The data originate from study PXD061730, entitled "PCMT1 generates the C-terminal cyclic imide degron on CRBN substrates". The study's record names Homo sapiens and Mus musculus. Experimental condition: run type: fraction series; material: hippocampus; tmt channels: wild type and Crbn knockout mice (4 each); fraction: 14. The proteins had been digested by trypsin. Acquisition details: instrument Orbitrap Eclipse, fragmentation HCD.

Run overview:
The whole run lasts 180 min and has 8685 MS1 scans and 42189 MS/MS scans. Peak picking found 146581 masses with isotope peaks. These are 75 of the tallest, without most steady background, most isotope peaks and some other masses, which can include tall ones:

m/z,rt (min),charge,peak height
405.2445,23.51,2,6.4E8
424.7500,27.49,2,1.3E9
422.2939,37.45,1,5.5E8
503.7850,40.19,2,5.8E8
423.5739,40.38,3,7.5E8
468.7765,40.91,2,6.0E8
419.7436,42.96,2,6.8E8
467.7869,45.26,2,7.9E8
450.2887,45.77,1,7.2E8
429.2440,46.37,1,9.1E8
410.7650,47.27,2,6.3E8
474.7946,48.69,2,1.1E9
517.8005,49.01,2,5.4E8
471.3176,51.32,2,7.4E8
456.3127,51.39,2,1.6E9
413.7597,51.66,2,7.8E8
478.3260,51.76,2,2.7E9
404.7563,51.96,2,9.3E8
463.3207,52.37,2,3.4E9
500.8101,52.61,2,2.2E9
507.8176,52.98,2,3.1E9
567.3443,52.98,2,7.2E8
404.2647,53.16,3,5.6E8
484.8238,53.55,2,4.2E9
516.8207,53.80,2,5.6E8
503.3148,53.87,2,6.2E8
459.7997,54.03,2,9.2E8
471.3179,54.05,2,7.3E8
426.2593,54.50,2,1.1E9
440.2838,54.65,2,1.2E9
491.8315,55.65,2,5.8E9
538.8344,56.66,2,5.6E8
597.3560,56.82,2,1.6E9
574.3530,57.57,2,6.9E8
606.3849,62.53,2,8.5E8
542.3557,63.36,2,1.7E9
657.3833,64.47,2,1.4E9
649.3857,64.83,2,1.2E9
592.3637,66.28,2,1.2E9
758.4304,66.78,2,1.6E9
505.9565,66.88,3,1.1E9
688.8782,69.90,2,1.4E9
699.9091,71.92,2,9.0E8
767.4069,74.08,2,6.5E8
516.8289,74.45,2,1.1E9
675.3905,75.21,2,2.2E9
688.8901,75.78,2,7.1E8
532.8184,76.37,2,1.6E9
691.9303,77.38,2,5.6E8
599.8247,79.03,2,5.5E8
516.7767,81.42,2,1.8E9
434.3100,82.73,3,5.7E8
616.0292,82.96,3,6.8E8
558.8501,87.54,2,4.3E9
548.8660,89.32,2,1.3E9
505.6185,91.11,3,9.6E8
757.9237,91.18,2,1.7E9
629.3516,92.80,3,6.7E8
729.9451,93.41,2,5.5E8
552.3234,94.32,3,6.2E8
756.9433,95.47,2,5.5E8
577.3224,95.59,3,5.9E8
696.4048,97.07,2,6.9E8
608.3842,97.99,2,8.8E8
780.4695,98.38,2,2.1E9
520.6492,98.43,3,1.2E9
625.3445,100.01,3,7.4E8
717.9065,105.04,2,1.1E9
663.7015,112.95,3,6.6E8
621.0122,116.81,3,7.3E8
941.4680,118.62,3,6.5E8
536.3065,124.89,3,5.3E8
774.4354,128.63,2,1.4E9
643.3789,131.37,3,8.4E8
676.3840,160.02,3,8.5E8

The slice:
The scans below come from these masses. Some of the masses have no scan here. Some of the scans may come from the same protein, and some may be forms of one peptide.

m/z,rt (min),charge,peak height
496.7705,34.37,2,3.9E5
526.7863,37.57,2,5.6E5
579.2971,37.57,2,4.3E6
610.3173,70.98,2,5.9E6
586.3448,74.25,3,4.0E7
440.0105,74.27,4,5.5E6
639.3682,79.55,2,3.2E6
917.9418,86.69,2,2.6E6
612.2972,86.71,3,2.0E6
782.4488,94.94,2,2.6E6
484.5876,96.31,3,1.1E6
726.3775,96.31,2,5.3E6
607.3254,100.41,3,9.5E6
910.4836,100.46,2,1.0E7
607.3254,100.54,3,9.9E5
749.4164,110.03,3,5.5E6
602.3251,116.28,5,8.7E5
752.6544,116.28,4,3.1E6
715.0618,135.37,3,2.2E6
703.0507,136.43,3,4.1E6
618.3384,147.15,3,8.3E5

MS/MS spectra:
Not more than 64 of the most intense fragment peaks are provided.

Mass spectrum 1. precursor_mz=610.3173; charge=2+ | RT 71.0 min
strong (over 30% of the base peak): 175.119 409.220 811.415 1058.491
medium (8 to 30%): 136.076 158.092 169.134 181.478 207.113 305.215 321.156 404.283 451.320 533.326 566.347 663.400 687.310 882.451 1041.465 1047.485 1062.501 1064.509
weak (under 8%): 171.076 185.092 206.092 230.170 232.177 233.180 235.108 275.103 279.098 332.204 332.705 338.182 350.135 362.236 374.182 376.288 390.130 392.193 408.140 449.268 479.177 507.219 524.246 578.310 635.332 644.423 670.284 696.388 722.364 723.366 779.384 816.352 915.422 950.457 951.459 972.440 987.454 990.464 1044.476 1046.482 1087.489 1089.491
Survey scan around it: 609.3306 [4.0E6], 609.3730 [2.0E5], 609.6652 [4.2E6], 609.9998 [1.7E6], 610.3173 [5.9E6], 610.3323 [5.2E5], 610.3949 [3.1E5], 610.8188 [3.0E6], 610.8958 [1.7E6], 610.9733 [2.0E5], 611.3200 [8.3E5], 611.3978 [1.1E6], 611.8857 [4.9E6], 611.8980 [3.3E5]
Interpretation: [TMTpro]-VEYDAYR (0.99)
Peaks accounted for: [(136.076, "Imm-Y"), (158.092, "y1-NH3"), (175.119, "y1"), (207.113, "internal AY-CO"), (235.108, "internal AY"), (279.098, "internal YD"), (305.215, "tag ion"), (321.156, "y2-NH3"), (338.182, "y2"), (350.135, "internal YDA"), (376.288, "a1"), (390.130, "internal EYD-H2O"), (392.193, "y3-NH3"), (404.283, "b1"), (408.140, "internal EYD"), (409.220, "y3"), (479.177, "internal EYDA"), (507.219, "y4-NH3"), (524.246, "y4"), (533.326, "b2"), (670.284, "y5-NH3"), (687.310, "y5"), (696.388, "b3"), (811.415, "b4"), (816.352, "y6"), (882.451, "b5")]
Likely interfering peptide: [TMTpro]-GSEGSGTSPVPDK[TMTpro], charge 3, m/z 609.33; its peaks: b2 449.268, y1 451.320, y2 566.347, b3 578.310, b4 635.332, y3 663.400, b5 722.364, b6 779.384

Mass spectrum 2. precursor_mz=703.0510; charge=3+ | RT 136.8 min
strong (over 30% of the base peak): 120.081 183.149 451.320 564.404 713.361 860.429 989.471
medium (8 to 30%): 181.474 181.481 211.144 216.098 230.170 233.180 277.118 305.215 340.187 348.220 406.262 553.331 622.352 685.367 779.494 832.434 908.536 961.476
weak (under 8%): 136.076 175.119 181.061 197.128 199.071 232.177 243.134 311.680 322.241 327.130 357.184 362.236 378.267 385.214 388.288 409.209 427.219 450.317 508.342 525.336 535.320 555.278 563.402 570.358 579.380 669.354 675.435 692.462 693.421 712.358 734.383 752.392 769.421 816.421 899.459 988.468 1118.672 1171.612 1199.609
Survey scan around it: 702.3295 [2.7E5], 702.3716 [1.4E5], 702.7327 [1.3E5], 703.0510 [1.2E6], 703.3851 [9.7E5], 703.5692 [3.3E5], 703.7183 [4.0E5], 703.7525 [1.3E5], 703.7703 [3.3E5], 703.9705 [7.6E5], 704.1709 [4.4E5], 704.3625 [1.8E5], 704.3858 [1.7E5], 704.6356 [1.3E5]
Interpretation: [TMTpro]-TFC[Carbamidomethyl]FEPLESQIK[TMTpro] (0.99)
Peaks accounted for: [(120.081, "Imm-F"), (183.149, "internal PL-CO"), (211.144, "internal PL"), (216.098, "internal SQ"), (243.134, "internal LE"), (277.118, "internal FE"), (305.215, "tag ion"), (340.187, "internal EPL"), (378.267, "a1"), (406.262, "b1"), (427.219, "internal PLES"), (451.320, "y1"), (525.336, "a2"), (535.320, "b2-H2O"), (553.331, "b2"), (555.278, "internal PLESQ"), (564.404, "y2"), (675.435, "y3-NH3"), (685.367, "a3"), (692.462, "y3"), (713.361, "b3"), (779.494, "y4"), (832.434, "a4"), (860.429, "b4"), (908.536, "y5"), (961.476, "a5"), (989.471, "b5"), (1118.672, "y7"), (1171.612, "a7"), (1199.609, "b7")]

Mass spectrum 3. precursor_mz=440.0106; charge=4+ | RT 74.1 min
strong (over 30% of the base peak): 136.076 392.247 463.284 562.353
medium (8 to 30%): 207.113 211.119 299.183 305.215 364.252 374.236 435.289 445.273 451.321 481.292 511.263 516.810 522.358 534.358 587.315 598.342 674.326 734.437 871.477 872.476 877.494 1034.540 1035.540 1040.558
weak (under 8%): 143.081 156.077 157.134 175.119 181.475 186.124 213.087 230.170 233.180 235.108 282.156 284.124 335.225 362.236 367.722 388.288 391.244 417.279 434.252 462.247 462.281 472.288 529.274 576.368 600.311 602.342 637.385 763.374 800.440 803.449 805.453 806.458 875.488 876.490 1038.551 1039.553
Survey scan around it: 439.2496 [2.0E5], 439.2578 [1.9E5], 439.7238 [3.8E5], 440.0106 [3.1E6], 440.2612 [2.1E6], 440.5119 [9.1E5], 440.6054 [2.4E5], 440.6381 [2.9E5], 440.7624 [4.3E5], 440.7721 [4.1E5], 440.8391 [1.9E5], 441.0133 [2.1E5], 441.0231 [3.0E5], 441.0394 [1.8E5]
Interpretation: [TMTpro]-SAVYAARPDAK[TMTpro] (0.99)
Peaks accounted for: [(136.076, "Imm-Y"), (143.081, "internal AA"), (207.113, "internal YA-CO"), (213.087, "internal PD"), (235.108, "internal YA"), (284.124, "internal PDA"), (299.183, "internal AAR"), (305.215, "tag ion"), (364.252, "a1"), (367.722, "y4++"), (392.247, "b1"), (435.289, "a2"), (445.273, "b2-H2O"), (451.321, "y1"), (462.247, "internal YAAR"), (463.284, "b2"), (472.288, "y6-H2O++"), (481.292, "y6++"), (516.810, "y7++"), (522.358, "y2"), (534.358, "a3"), (562.353, "b3"), (598.342, "y8++"), (637.385, "y3"), (734.437, "y4")]

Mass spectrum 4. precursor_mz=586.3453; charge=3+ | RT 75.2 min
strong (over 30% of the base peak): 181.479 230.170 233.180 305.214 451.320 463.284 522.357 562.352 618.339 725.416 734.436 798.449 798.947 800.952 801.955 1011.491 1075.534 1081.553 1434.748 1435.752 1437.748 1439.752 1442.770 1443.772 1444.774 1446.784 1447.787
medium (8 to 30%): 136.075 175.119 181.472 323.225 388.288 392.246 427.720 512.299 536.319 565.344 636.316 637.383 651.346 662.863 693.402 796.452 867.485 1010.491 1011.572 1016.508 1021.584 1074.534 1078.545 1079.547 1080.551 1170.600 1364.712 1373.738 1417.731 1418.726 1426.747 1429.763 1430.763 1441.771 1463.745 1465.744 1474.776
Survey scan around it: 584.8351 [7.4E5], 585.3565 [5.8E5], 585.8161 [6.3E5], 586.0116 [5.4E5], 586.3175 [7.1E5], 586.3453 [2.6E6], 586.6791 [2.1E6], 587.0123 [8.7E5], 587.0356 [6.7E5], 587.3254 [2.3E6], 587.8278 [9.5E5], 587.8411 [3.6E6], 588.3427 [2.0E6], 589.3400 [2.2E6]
Same neutral mass as scan 3, at another charge. The peaks in common include scan 3's b1, b2, b3, y1, y2, y3 and y4.
Interpretation: [TMTpro]-SAVYAARPDAK[TMTpro] (0.99)
Peaks accounted for: [(136.075, "Imm-Y"), (305.214, "tag ion"), (392.246, "b1"), (451.320, "y1"), (463.284, "b2"), (512.299, "b7++"), (522.357, "y2"), (562.352, "b3"), (618.339, "b9++"), (637.383, "y3"), (725.416, "b4"), (734.436, "y4"), (796.452, "b5"), (867.485, "b6")]

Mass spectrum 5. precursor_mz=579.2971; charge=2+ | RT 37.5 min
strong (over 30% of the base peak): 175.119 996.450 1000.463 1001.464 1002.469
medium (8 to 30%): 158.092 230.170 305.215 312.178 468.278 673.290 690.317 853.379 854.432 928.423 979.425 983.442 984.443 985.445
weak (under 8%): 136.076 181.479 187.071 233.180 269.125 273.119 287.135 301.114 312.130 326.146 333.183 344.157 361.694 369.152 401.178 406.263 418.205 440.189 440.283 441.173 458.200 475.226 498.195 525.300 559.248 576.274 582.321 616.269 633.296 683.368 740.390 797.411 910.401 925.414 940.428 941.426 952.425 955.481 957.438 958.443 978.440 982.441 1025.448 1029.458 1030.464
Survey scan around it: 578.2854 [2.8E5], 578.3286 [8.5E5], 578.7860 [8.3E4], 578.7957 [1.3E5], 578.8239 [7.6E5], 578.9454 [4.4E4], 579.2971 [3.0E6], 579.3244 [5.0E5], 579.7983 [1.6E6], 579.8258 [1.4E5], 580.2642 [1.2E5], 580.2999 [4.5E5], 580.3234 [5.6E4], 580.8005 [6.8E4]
Interpretation: [TMTpro]-YGGTGGGER (0.99)
Peaks accounted for: [(136.076, "Imm-Y"), (158.092, "y1-NH3"), (175.119, "y1"), (273.119, "internal GGTG"), (287.135, "y2-NH3"), (301.114, "internal GGGE"), (305.215, "tag ion"), (344.157, "y3-NH3"), (401.178, "y4-NH3"), (418.205, "y4"), (440.283, "a1"), (458.200, "y5-NH3"), (468.278, "b1"), (475.226, "y5"), (525.300, "b2"), (559.248, "y6-NH3"), (576.274, "y6"), (582.321, "b3"), (616.269, "y7-NH3"), (633.296, "y7"), (673.290, "y8-NH3"), (683.368, "b4"), (690.317, "y8"), (740.390, "b5"), (797.411, "b6"), (854.432, "b7")]

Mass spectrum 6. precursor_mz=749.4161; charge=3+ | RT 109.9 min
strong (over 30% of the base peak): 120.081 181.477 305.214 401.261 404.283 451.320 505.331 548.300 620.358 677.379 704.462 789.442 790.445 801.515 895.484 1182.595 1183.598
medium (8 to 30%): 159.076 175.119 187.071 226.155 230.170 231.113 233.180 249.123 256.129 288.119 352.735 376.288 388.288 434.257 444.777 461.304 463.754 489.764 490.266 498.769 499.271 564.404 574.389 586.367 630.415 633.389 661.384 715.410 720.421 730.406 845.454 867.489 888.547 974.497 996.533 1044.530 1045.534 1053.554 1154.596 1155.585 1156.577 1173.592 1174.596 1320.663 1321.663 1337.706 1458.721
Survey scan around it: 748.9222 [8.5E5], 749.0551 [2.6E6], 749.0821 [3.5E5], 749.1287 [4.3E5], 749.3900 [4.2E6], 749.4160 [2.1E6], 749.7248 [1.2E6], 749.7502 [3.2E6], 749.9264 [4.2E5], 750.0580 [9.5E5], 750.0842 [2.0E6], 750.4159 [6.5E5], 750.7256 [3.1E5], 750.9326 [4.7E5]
Interpretation: no confident match
Seems to contain ions of: [TMTpro]-ENIQHFQAEEEANLLR, charge 3, m/z 749.06; its peaks: y1 175.119, b2 548.300, y5 586.367, b3 661.384, y6 715.410, b4 789.442, y9 1044.530

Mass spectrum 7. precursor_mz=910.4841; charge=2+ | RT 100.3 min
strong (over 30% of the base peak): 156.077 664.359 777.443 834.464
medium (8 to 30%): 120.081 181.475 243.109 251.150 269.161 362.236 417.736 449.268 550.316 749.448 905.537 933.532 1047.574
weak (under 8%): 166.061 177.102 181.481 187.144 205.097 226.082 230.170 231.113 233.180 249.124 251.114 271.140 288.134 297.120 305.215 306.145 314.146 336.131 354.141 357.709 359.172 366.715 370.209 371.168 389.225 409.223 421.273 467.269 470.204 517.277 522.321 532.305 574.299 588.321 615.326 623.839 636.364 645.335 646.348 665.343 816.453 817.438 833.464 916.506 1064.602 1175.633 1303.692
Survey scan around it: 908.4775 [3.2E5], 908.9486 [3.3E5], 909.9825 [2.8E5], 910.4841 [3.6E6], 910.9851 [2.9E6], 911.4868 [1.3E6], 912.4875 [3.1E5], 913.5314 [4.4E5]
Interpretation: [TMTpro]-GSTNLGVNQAGFTLH (0.99)
Peaks accounted for: [(120.081, "Imm-F"), (156.077, "y1"), (177.102, "internal GF-CO"), (205.097, "internal GF"), (231.113, "internal FT-H2O"), (243.109, "internal NQ"), (249.124, "internal FT"), (251.150, "y2-H2O"), (269.161, "y2"), (271.140, "internal GVN"), (288.134, "internal GFT-H2O"), (305.215, "tag ion"), (306.145, "internal GFT"), (314.146, "internal NQA"), (362.236, "b1"), (370.209, "y3"), (371.168, "internal NQAG"), (421.273, "a2"), (449.268, "b2"), (517.277, "y4"), (522.321, "a3"), (532.305, "b3-H2O"), (550.316, "b3"), (574.299, "y5"), (636.364, "a4"), (645.335, "y6"), (646.348, "b4-H2O"), (664.359, "b4"), (749.448, "a5"), (777.443, "b5"), (816.453, "b6-H2O"), (817.438, "b6-NH3"), (834.464, "b6"), (905.537, "a7"), (916.506, "b7-NH3"), (933.532, "b7"), (1047.574, "b8"), (1175.633, "b9"), (1303.692, "b11")]

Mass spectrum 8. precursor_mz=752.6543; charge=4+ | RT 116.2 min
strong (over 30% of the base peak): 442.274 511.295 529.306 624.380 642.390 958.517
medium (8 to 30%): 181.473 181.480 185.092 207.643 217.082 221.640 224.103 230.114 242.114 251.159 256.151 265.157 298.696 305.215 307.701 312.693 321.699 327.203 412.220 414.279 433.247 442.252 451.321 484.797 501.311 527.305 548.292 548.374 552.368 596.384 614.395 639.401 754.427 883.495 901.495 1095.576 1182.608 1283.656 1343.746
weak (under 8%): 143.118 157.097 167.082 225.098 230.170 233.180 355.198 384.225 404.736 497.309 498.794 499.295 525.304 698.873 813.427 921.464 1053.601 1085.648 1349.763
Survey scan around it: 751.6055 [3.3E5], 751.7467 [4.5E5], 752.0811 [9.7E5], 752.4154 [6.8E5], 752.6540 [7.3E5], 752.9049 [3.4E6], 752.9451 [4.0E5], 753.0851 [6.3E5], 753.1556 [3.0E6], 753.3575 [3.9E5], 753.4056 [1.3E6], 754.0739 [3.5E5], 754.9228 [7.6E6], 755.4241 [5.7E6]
Interpretation: [TMTpro]-HSLPSGLGLSETQITSHGFDSTK[TMTpro] (0.99)
Peaks accounted for: [(157.097, "internal PS-CO"), (167.082, "internal PS-H2O"), (185.092, "internal PS"), (217.082, "internal SE"), (221.640, "b1++"), (224.103, "internal PSG-H2O"), (225.098, "internal SH"), (230.114, "internal TQ"), (242.114, "internal PSG"), (256.151, "b2-H2O++"), (265.157, "b2++"), (305.215, "tag ion"), (312.693, "b3-H2O++"), (321.699, "b3++"), (355.198, "internal LPSG"), (404.736, "b5-H2O++"), (412.220, "internal PSGLG"), (414.279, "a1"), (433.247, "b6-H2O++"), (442.252, "b6++"), (442.274, "b1"), (451.321, "y1"), (498.794, "b7++"), (499.295, "b7++ isotope"), (501.311, "a2"), (511.295, "b2-H2O"), (525.304, "internal PSGLGL"), (527.305, "b8++"), (529.306, "b2"), (548.292, "y7++"), (552.368, "y2"), (614.395, "a3"), (624.380, "b3-H2O"), (639.401, "y3"), (642.390, "b3"), (698.873, "y10++"), (754.427, "y4"), (813.427, "y12++"), (883.495, "b6"), (901.495, "y5"), (921.464, "y14++"), (958.517, "y6"), (1053.601, "b8"), (1095.576, "y7"), (1182.608, "y8"), (1283.656, "y9")]

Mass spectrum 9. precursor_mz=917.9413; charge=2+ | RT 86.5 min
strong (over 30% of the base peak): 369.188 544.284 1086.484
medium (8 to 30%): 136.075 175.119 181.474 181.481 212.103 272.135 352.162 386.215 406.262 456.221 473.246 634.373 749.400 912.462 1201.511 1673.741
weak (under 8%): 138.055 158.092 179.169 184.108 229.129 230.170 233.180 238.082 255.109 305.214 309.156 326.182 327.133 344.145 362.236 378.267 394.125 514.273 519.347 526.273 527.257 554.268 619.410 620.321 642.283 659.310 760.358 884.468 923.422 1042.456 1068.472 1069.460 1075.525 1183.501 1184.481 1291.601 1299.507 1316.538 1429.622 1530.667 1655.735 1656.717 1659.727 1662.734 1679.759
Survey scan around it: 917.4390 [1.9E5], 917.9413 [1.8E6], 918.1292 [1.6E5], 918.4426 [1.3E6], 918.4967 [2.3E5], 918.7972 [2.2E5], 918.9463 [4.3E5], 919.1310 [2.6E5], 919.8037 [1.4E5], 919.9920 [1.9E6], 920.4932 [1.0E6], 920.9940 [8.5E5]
Interpretation: [TMTpro]-TLDDYYTDASPNR (0.99)
Peaks accounted for: [(136.075, "Imm-Y"), (158.092, "y1-NH3"), (175.119, "y1"), (184.108, "internal PN-CO"), (212.103, "internal PN"), (272.135, "y2-NH3"), (305.214, "tag ion"), (327.133, "internal YY"), (344.145, "internal LDD"), (369.188, "y3-NH3"), (378.267, "a1"), (386.215, "y3"), (394.125, "internal DDY"), (406.262, "b1"), (456.221, "y4-NH3"), (473.246, "y4"), (519.347, "b2"), (526.273, "y5-H2O"), (527.257, "y5-NH3"), (544.284, "y5"), (634.373, "b3"), (642.283, "y6-NH3"), (659.310, "y6"), (749.400, "b4"), (760.358, "y7"), (884.468, "a5"), (912.462, "b5"), (923.422, "y8"), (1068.472, "y9-H2O"), (1069.460, "y9-NH3"), (1075.525, "b6"), (1086.484, "y9"), (1183.501, "y10-H2O"), (1184.481, "y10-NH3"), (1201.511, "y10"), (1291.601, "b8"), (1299.507, "y11-NH3"), (1316.538, "y11"), (1429.622, "y12")]

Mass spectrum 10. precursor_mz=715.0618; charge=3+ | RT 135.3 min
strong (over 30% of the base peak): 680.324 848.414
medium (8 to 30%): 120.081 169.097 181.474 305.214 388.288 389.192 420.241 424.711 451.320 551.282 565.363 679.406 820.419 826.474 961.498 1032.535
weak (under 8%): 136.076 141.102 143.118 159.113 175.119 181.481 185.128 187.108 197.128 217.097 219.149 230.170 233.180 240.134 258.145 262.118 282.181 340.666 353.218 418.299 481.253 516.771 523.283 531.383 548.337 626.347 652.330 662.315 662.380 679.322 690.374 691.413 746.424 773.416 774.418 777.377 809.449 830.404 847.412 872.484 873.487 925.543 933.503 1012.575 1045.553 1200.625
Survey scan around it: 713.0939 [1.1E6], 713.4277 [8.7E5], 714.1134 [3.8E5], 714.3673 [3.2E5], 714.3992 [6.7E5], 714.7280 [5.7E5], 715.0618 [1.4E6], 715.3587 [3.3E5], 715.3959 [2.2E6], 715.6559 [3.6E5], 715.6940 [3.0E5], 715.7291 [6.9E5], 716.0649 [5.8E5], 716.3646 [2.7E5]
Interpretation: [TMTpro]-DMEPALAVSVFNNK[TMTpro] (0.99)
Peaks accounted for: [(120.081, "Imm-F"), (141.102, "internal PA-CO"), (159.113, "internal VS-CO"), (169.097, "internal PA"), (185.128, "internal AL"), (187.108, "internal VS"), (240.134, "internal AVS-H2O"), (258.145, "internal AVS"), (262.118, "internal FN"), (282.181, "internal PAL"), (305.214, "tag ion"), (353.218, "internal PALA"), (420.241, "b1"), (451.320, "y1"), (523.283, "a2"), (548.337, "y2-NH3"), (551.282, "b2"), (565.363, "y2"), (652.330, "a3"), (662.315, "b3-H2O"), (662.380, "y3-NH3"), (679.406, "y3"), (680.324, "b3"), (777.377, "b4"), (809.449, "y4-NH3"), (820.419, "a5"), (826.474, "y4"), (830.404, "b5-H2O"), (848.414, "b5"), (925.543, "y5"), (933.503, "a6"), (961.498, "b6"), (1012.575, "y6"), (1032.535, "b7"), (1200.625, "b9-H2O")]

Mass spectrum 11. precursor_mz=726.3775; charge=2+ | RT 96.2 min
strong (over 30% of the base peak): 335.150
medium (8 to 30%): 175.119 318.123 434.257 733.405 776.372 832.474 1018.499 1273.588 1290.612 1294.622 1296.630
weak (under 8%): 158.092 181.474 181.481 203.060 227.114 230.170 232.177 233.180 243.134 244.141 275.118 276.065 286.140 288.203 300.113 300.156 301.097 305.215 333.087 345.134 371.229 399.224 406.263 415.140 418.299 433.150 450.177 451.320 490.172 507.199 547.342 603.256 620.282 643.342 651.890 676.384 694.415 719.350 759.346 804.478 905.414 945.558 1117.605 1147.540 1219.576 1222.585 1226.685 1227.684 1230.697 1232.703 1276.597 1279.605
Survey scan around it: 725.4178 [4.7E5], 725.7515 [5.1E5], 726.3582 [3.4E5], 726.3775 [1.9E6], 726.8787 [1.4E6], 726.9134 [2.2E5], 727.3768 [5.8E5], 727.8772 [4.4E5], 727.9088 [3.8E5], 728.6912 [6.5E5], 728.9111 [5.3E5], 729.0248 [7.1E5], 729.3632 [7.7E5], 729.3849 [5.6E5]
Interpretation: [TMTpro]-ELEGVLGDC[Carbamidomethyl]R (0.99)
Peaks accounted for: [(158.092, "y1-NH3"), (175.119, "y1"), (243.134, "internal LE"), (276.065, "internal DC[Carbamidomethyl]"), (286.140, "internal EGV"), (300.156, "internal LEG"), (305.215, "tag ion"), (318.123, "y2-NH3"), (333.087, "internal GDC[Carbamidomethyl]"), (335.150, "y2"), (399.224, "internal LEGV"), (406.263, "a1"), (433.150, "y3-NH3"), (434.257, "b1"), (450.177, "y3"), (490.172, "y4-NH3"), (507.199, "y4"), (547.342, "b2"), (603.256, "y5-NH3"), (620.282, "y5"), (676.384, "b3"), (719.350, "y6"), (733.405, "b4"), (759.346, "y7-NH3"), (776.372, "y7"), (804.478, "a5"), (832.474, "b5"), (905.414, "y8"), (945.558, "b6"), (1018.499, "y9"), (1117.605, "b8")]

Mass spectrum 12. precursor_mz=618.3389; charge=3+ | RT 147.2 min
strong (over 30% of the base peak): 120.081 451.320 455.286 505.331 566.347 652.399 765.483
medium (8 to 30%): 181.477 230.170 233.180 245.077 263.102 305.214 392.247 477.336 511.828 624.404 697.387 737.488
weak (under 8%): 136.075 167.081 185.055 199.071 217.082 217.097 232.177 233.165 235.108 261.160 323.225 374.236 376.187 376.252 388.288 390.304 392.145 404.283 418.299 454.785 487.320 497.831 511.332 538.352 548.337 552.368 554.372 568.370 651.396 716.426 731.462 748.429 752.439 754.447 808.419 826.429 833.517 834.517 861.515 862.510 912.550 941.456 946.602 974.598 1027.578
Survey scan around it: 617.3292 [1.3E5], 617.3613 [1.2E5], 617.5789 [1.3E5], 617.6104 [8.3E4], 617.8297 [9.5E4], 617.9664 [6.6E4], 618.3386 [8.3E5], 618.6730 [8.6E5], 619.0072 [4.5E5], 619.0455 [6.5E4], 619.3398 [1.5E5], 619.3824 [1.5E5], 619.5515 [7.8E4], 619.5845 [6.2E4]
Interpretation: [TMTpro]-SIFIFDEMDK[TMTpro] (0.90); [TMTpro]-SLFLFDEMDK[TMTpro] (0.05)
These differ only by I and L, which have the same mass.
Peaks accounted for (top candidate): [(120.081, "Imm-F"), (217.082, "internal DE-CO"), (233.165, "internal IF-CO"), (235.108, "internal FD-CO"), (245.077, "internal DE"), (261.160, "internal IF"), (263.102, "internal FD"), (305.214, "tag ion"), (376.187, "internal IFD"), (392.145, "internal FDE"), (392.247, "b1"), (451.320, "y1"), (477.336, "a2"), (487.320, "b2-H2O"), (505.331, "b2"), (548.337, "y2-H2O"), (566.347, "y2"), (624.404, "a3"), (652.399, "b3"), (697.387, "y3"), (737.488, "a4"), (765.483, "b4"), (808.419, "y4-H2O"), (826.429, "y4"), (912.550, "b5"), (941.456, "y5"), (1027.578, "b6")]

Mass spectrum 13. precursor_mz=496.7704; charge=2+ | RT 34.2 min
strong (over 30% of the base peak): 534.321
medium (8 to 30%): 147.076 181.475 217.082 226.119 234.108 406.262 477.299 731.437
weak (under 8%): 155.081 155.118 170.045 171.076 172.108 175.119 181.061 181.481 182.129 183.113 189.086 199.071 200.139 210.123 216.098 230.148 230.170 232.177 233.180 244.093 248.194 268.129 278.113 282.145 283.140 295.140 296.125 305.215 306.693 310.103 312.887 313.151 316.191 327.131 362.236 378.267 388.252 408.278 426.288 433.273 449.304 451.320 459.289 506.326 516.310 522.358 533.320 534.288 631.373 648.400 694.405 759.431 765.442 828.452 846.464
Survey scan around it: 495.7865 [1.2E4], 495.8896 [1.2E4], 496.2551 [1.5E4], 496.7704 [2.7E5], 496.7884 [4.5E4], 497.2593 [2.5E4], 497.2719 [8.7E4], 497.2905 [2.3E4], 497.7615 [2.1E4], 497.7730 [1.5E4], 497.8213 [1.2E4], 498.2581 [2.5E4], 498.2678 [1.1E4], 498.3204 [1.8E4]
Interpretation: [TMTpro]-TAGPQSQ (0.99)
Peaks accounted for: [(147.076, "y1"), (155.081, "internal GP"), (216.098, "y2-H2O"), (217.082, "y2-NH3"), (226.119, "internal PQ"), (234.108, "y2"), (283.140, "internal GPQ"), (295.140, "internal PQS-H2O"), (305.215, "tag ion"), (313.151, "internal PQS"), (378.267, "a1"), (406.262, "b1"), (449.304, "a2"), (459.289, "b2-H2O"), (477.299, "b2"), (506.326, "a3"), (516.310, "b3-H2O"), (534.321, "b3"), (631.373, "b4"), (731.437, "a5"), (759.431, "b5"), (828.452, "b6-H2O"), (846.464, "b6")]

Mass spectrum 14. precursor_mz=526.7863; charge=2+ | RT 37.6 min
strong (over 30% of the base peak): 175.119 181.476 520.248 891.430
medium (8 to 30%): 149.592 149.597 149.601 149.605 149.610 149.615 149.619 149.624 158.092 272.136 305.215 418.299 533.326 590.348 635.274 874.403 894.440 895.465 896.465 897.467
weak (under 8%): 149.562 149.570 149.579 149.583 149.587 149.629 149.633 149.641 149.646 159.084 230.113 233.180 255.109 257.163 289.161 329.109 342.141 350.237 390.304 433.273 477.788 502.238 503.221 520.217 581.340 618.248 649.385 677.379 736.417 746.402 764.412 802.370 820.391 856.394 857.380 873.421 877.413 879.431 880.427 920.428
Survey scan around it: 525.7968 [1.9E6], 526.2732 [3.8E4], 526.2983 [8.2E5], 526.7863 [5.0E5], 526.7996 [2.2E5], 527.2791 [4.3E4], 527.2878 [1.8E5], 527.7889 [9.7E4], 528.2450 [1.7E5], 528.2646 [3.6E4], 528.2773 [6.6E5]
Interpretation: [TMTpro]-LDGSGSGR (0.65)
Peaks accounted for: [(158.092, "y1-NH3"), (175.119, "y1"), (305.215, "tag ion"), (390.304, "a1"), (418.299, "b1"), (502.238, "y6-H2O"), (503.221, "y6-NH3"), (520.248, "y6"), (533.326, "b2"), (590.348, "b3"), (618.248, "y7-NH3"), (635.274, "y7"), (649.385, "a4"), (677.379, "b4")]

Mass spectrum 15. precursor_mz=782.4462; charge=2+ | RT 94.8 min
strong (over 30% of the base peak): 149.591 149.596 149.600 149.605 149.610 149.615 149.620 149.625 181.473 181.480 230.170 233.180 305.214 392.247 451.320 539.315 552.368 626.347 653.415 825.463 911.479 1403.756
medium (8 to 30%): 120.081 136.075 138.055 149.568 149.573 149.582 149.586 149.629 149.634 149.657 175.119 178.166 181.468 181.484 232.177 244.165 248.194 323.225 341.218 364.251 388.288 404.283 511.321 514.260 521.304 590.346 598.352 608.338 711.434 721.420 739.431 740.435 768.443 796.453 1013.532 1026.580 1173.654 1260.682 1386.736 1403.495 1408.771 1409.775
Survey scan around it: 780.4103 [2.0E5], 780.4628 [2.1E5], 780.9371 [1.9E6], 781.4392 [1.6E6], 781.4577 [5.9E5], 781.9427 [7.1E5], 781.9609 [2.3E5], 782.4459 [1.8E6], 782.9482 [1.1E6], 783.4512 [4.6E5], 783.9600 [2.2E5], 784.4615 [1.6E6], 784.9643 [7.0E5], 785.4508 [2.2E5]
Interpretation: [TMTpro]-SFSIGDTTK[TMTpro] (0.99)
Peaks accounted for: [(120.081, "Imm-F"), (305.214, "tag ion"), (364.251, "a1"), (392.247, "b1"), (451.320, "y1"), (511.321, "a2"), (521.304, "b2-H2O"), (539.315, "b2"), (552.368, "y2"), (598.352, "a3"), (608.338, "b3-H2O"), (626.347, "b3"), (653.415, "y3"), (711.434, "a4"), (721.420, "b4-H2O"), (739.431, "b4"), (768.443, "y4"), (796.453, "b5"), (825.463, "y5"), (911.479, "b6")]

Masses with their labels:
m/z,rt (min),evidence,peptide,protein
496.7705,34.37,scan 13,[TMTpro]-TAGPQSQ,Add1 (or a close relative)
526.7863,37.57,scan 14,[TMTpro]-LDGSGSGR (uncertain),-
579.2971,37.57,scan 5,[TMTpro]-YGGTGGGER,Cacna1b
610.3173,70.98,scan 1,[TMTpro]-VEYDAYR,Arfip1
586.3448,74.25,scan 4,[TMTpro]-SAVYAARPDAK[TMTpro],Add1
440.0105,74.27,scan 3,[TMTpro]-SAVYAARPDAK[TMTpro],Add1
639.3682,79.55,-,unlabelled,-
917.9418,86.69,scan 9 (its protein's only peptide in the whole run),[TMTpro]-TLDDYYTDASPNR,Abhd3 (rests on one peptide)
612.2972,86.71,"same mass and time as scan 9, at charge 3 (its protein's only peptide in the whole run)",[TMTpro]-TLDDYYTDASPNR,Abhd3 (rests on one peptide)
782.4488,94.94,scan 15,[TMTpro]-SFSIGDTTK[TMTpro],Uba6
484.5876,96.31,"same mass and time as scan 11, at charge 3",[TMTpro]-ELEGVLGDC[Carbamidomethyl]R,As3mt
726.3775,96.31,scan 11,[TMTpro]-ELEGVLGDC[Carbamidomethyl]R,As3mt
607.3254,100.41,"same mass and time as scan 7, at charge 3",[TMTpro]-GSTNLGVNQAGFTLH,Add1
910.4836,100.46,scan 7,[TMTpro]-GSTNLGVNQAGFTLH,Add1
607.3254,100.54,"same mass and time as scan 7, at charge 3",[TMTpro]-GSTNLGVNQAGFTLH,Add1
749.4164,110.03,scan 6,unlabelled,-
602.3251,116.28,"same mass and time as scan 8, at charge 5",[TMTpro]-HSLPSGLGLSETQITSHGFDSTK[TMTpro],Arfip1
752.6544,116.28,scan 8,[TMTpro]-HSLPSGLGLSETQITSHGFDSTK[TMTpro],Arfip1
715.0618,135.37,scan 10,[TMTpro]-DMEPALAVSVFNNK[TMTpro],Tor1a
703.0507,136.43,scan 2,[TMTpro]-TFC[Carbamidomethyl]FEPLESQIK[TMTpro],Uba6
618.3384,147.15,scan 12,[TMTpro]-SIFIFDEMDK[TMTpro],Tor1a (or a close relative)

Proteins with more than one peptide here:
- Scans 1 and 8: 2 peptides of Arfaptin-1 (Arfip1, G5E8V9). These scans cover residues 35-57 and 265-271 of its 373 residues.
- Scans 2 and 15: 2 peptides of Ubiquitin-like modifier-activating enzyme 6 (Uba6, Q8C7R4). These scans cover residues 270-278 and 296-307 of its 1053 residues.
- Scans 3, 4, 7 and 13: 3 peptides of Alpha-adducin (Add1, Q9QYC0). These scans cover residues 210-235 and 516-522 of its 735 residues. 1 of the peptides could also come from a close relative.
- Scans 10 and 12: 2 peptides of Torsin-1A (Tor1a, Q9ER39). These scans cover residues 166-175 and 236-249 of its 333 residues. 1 of the peptides could also come from a close relative.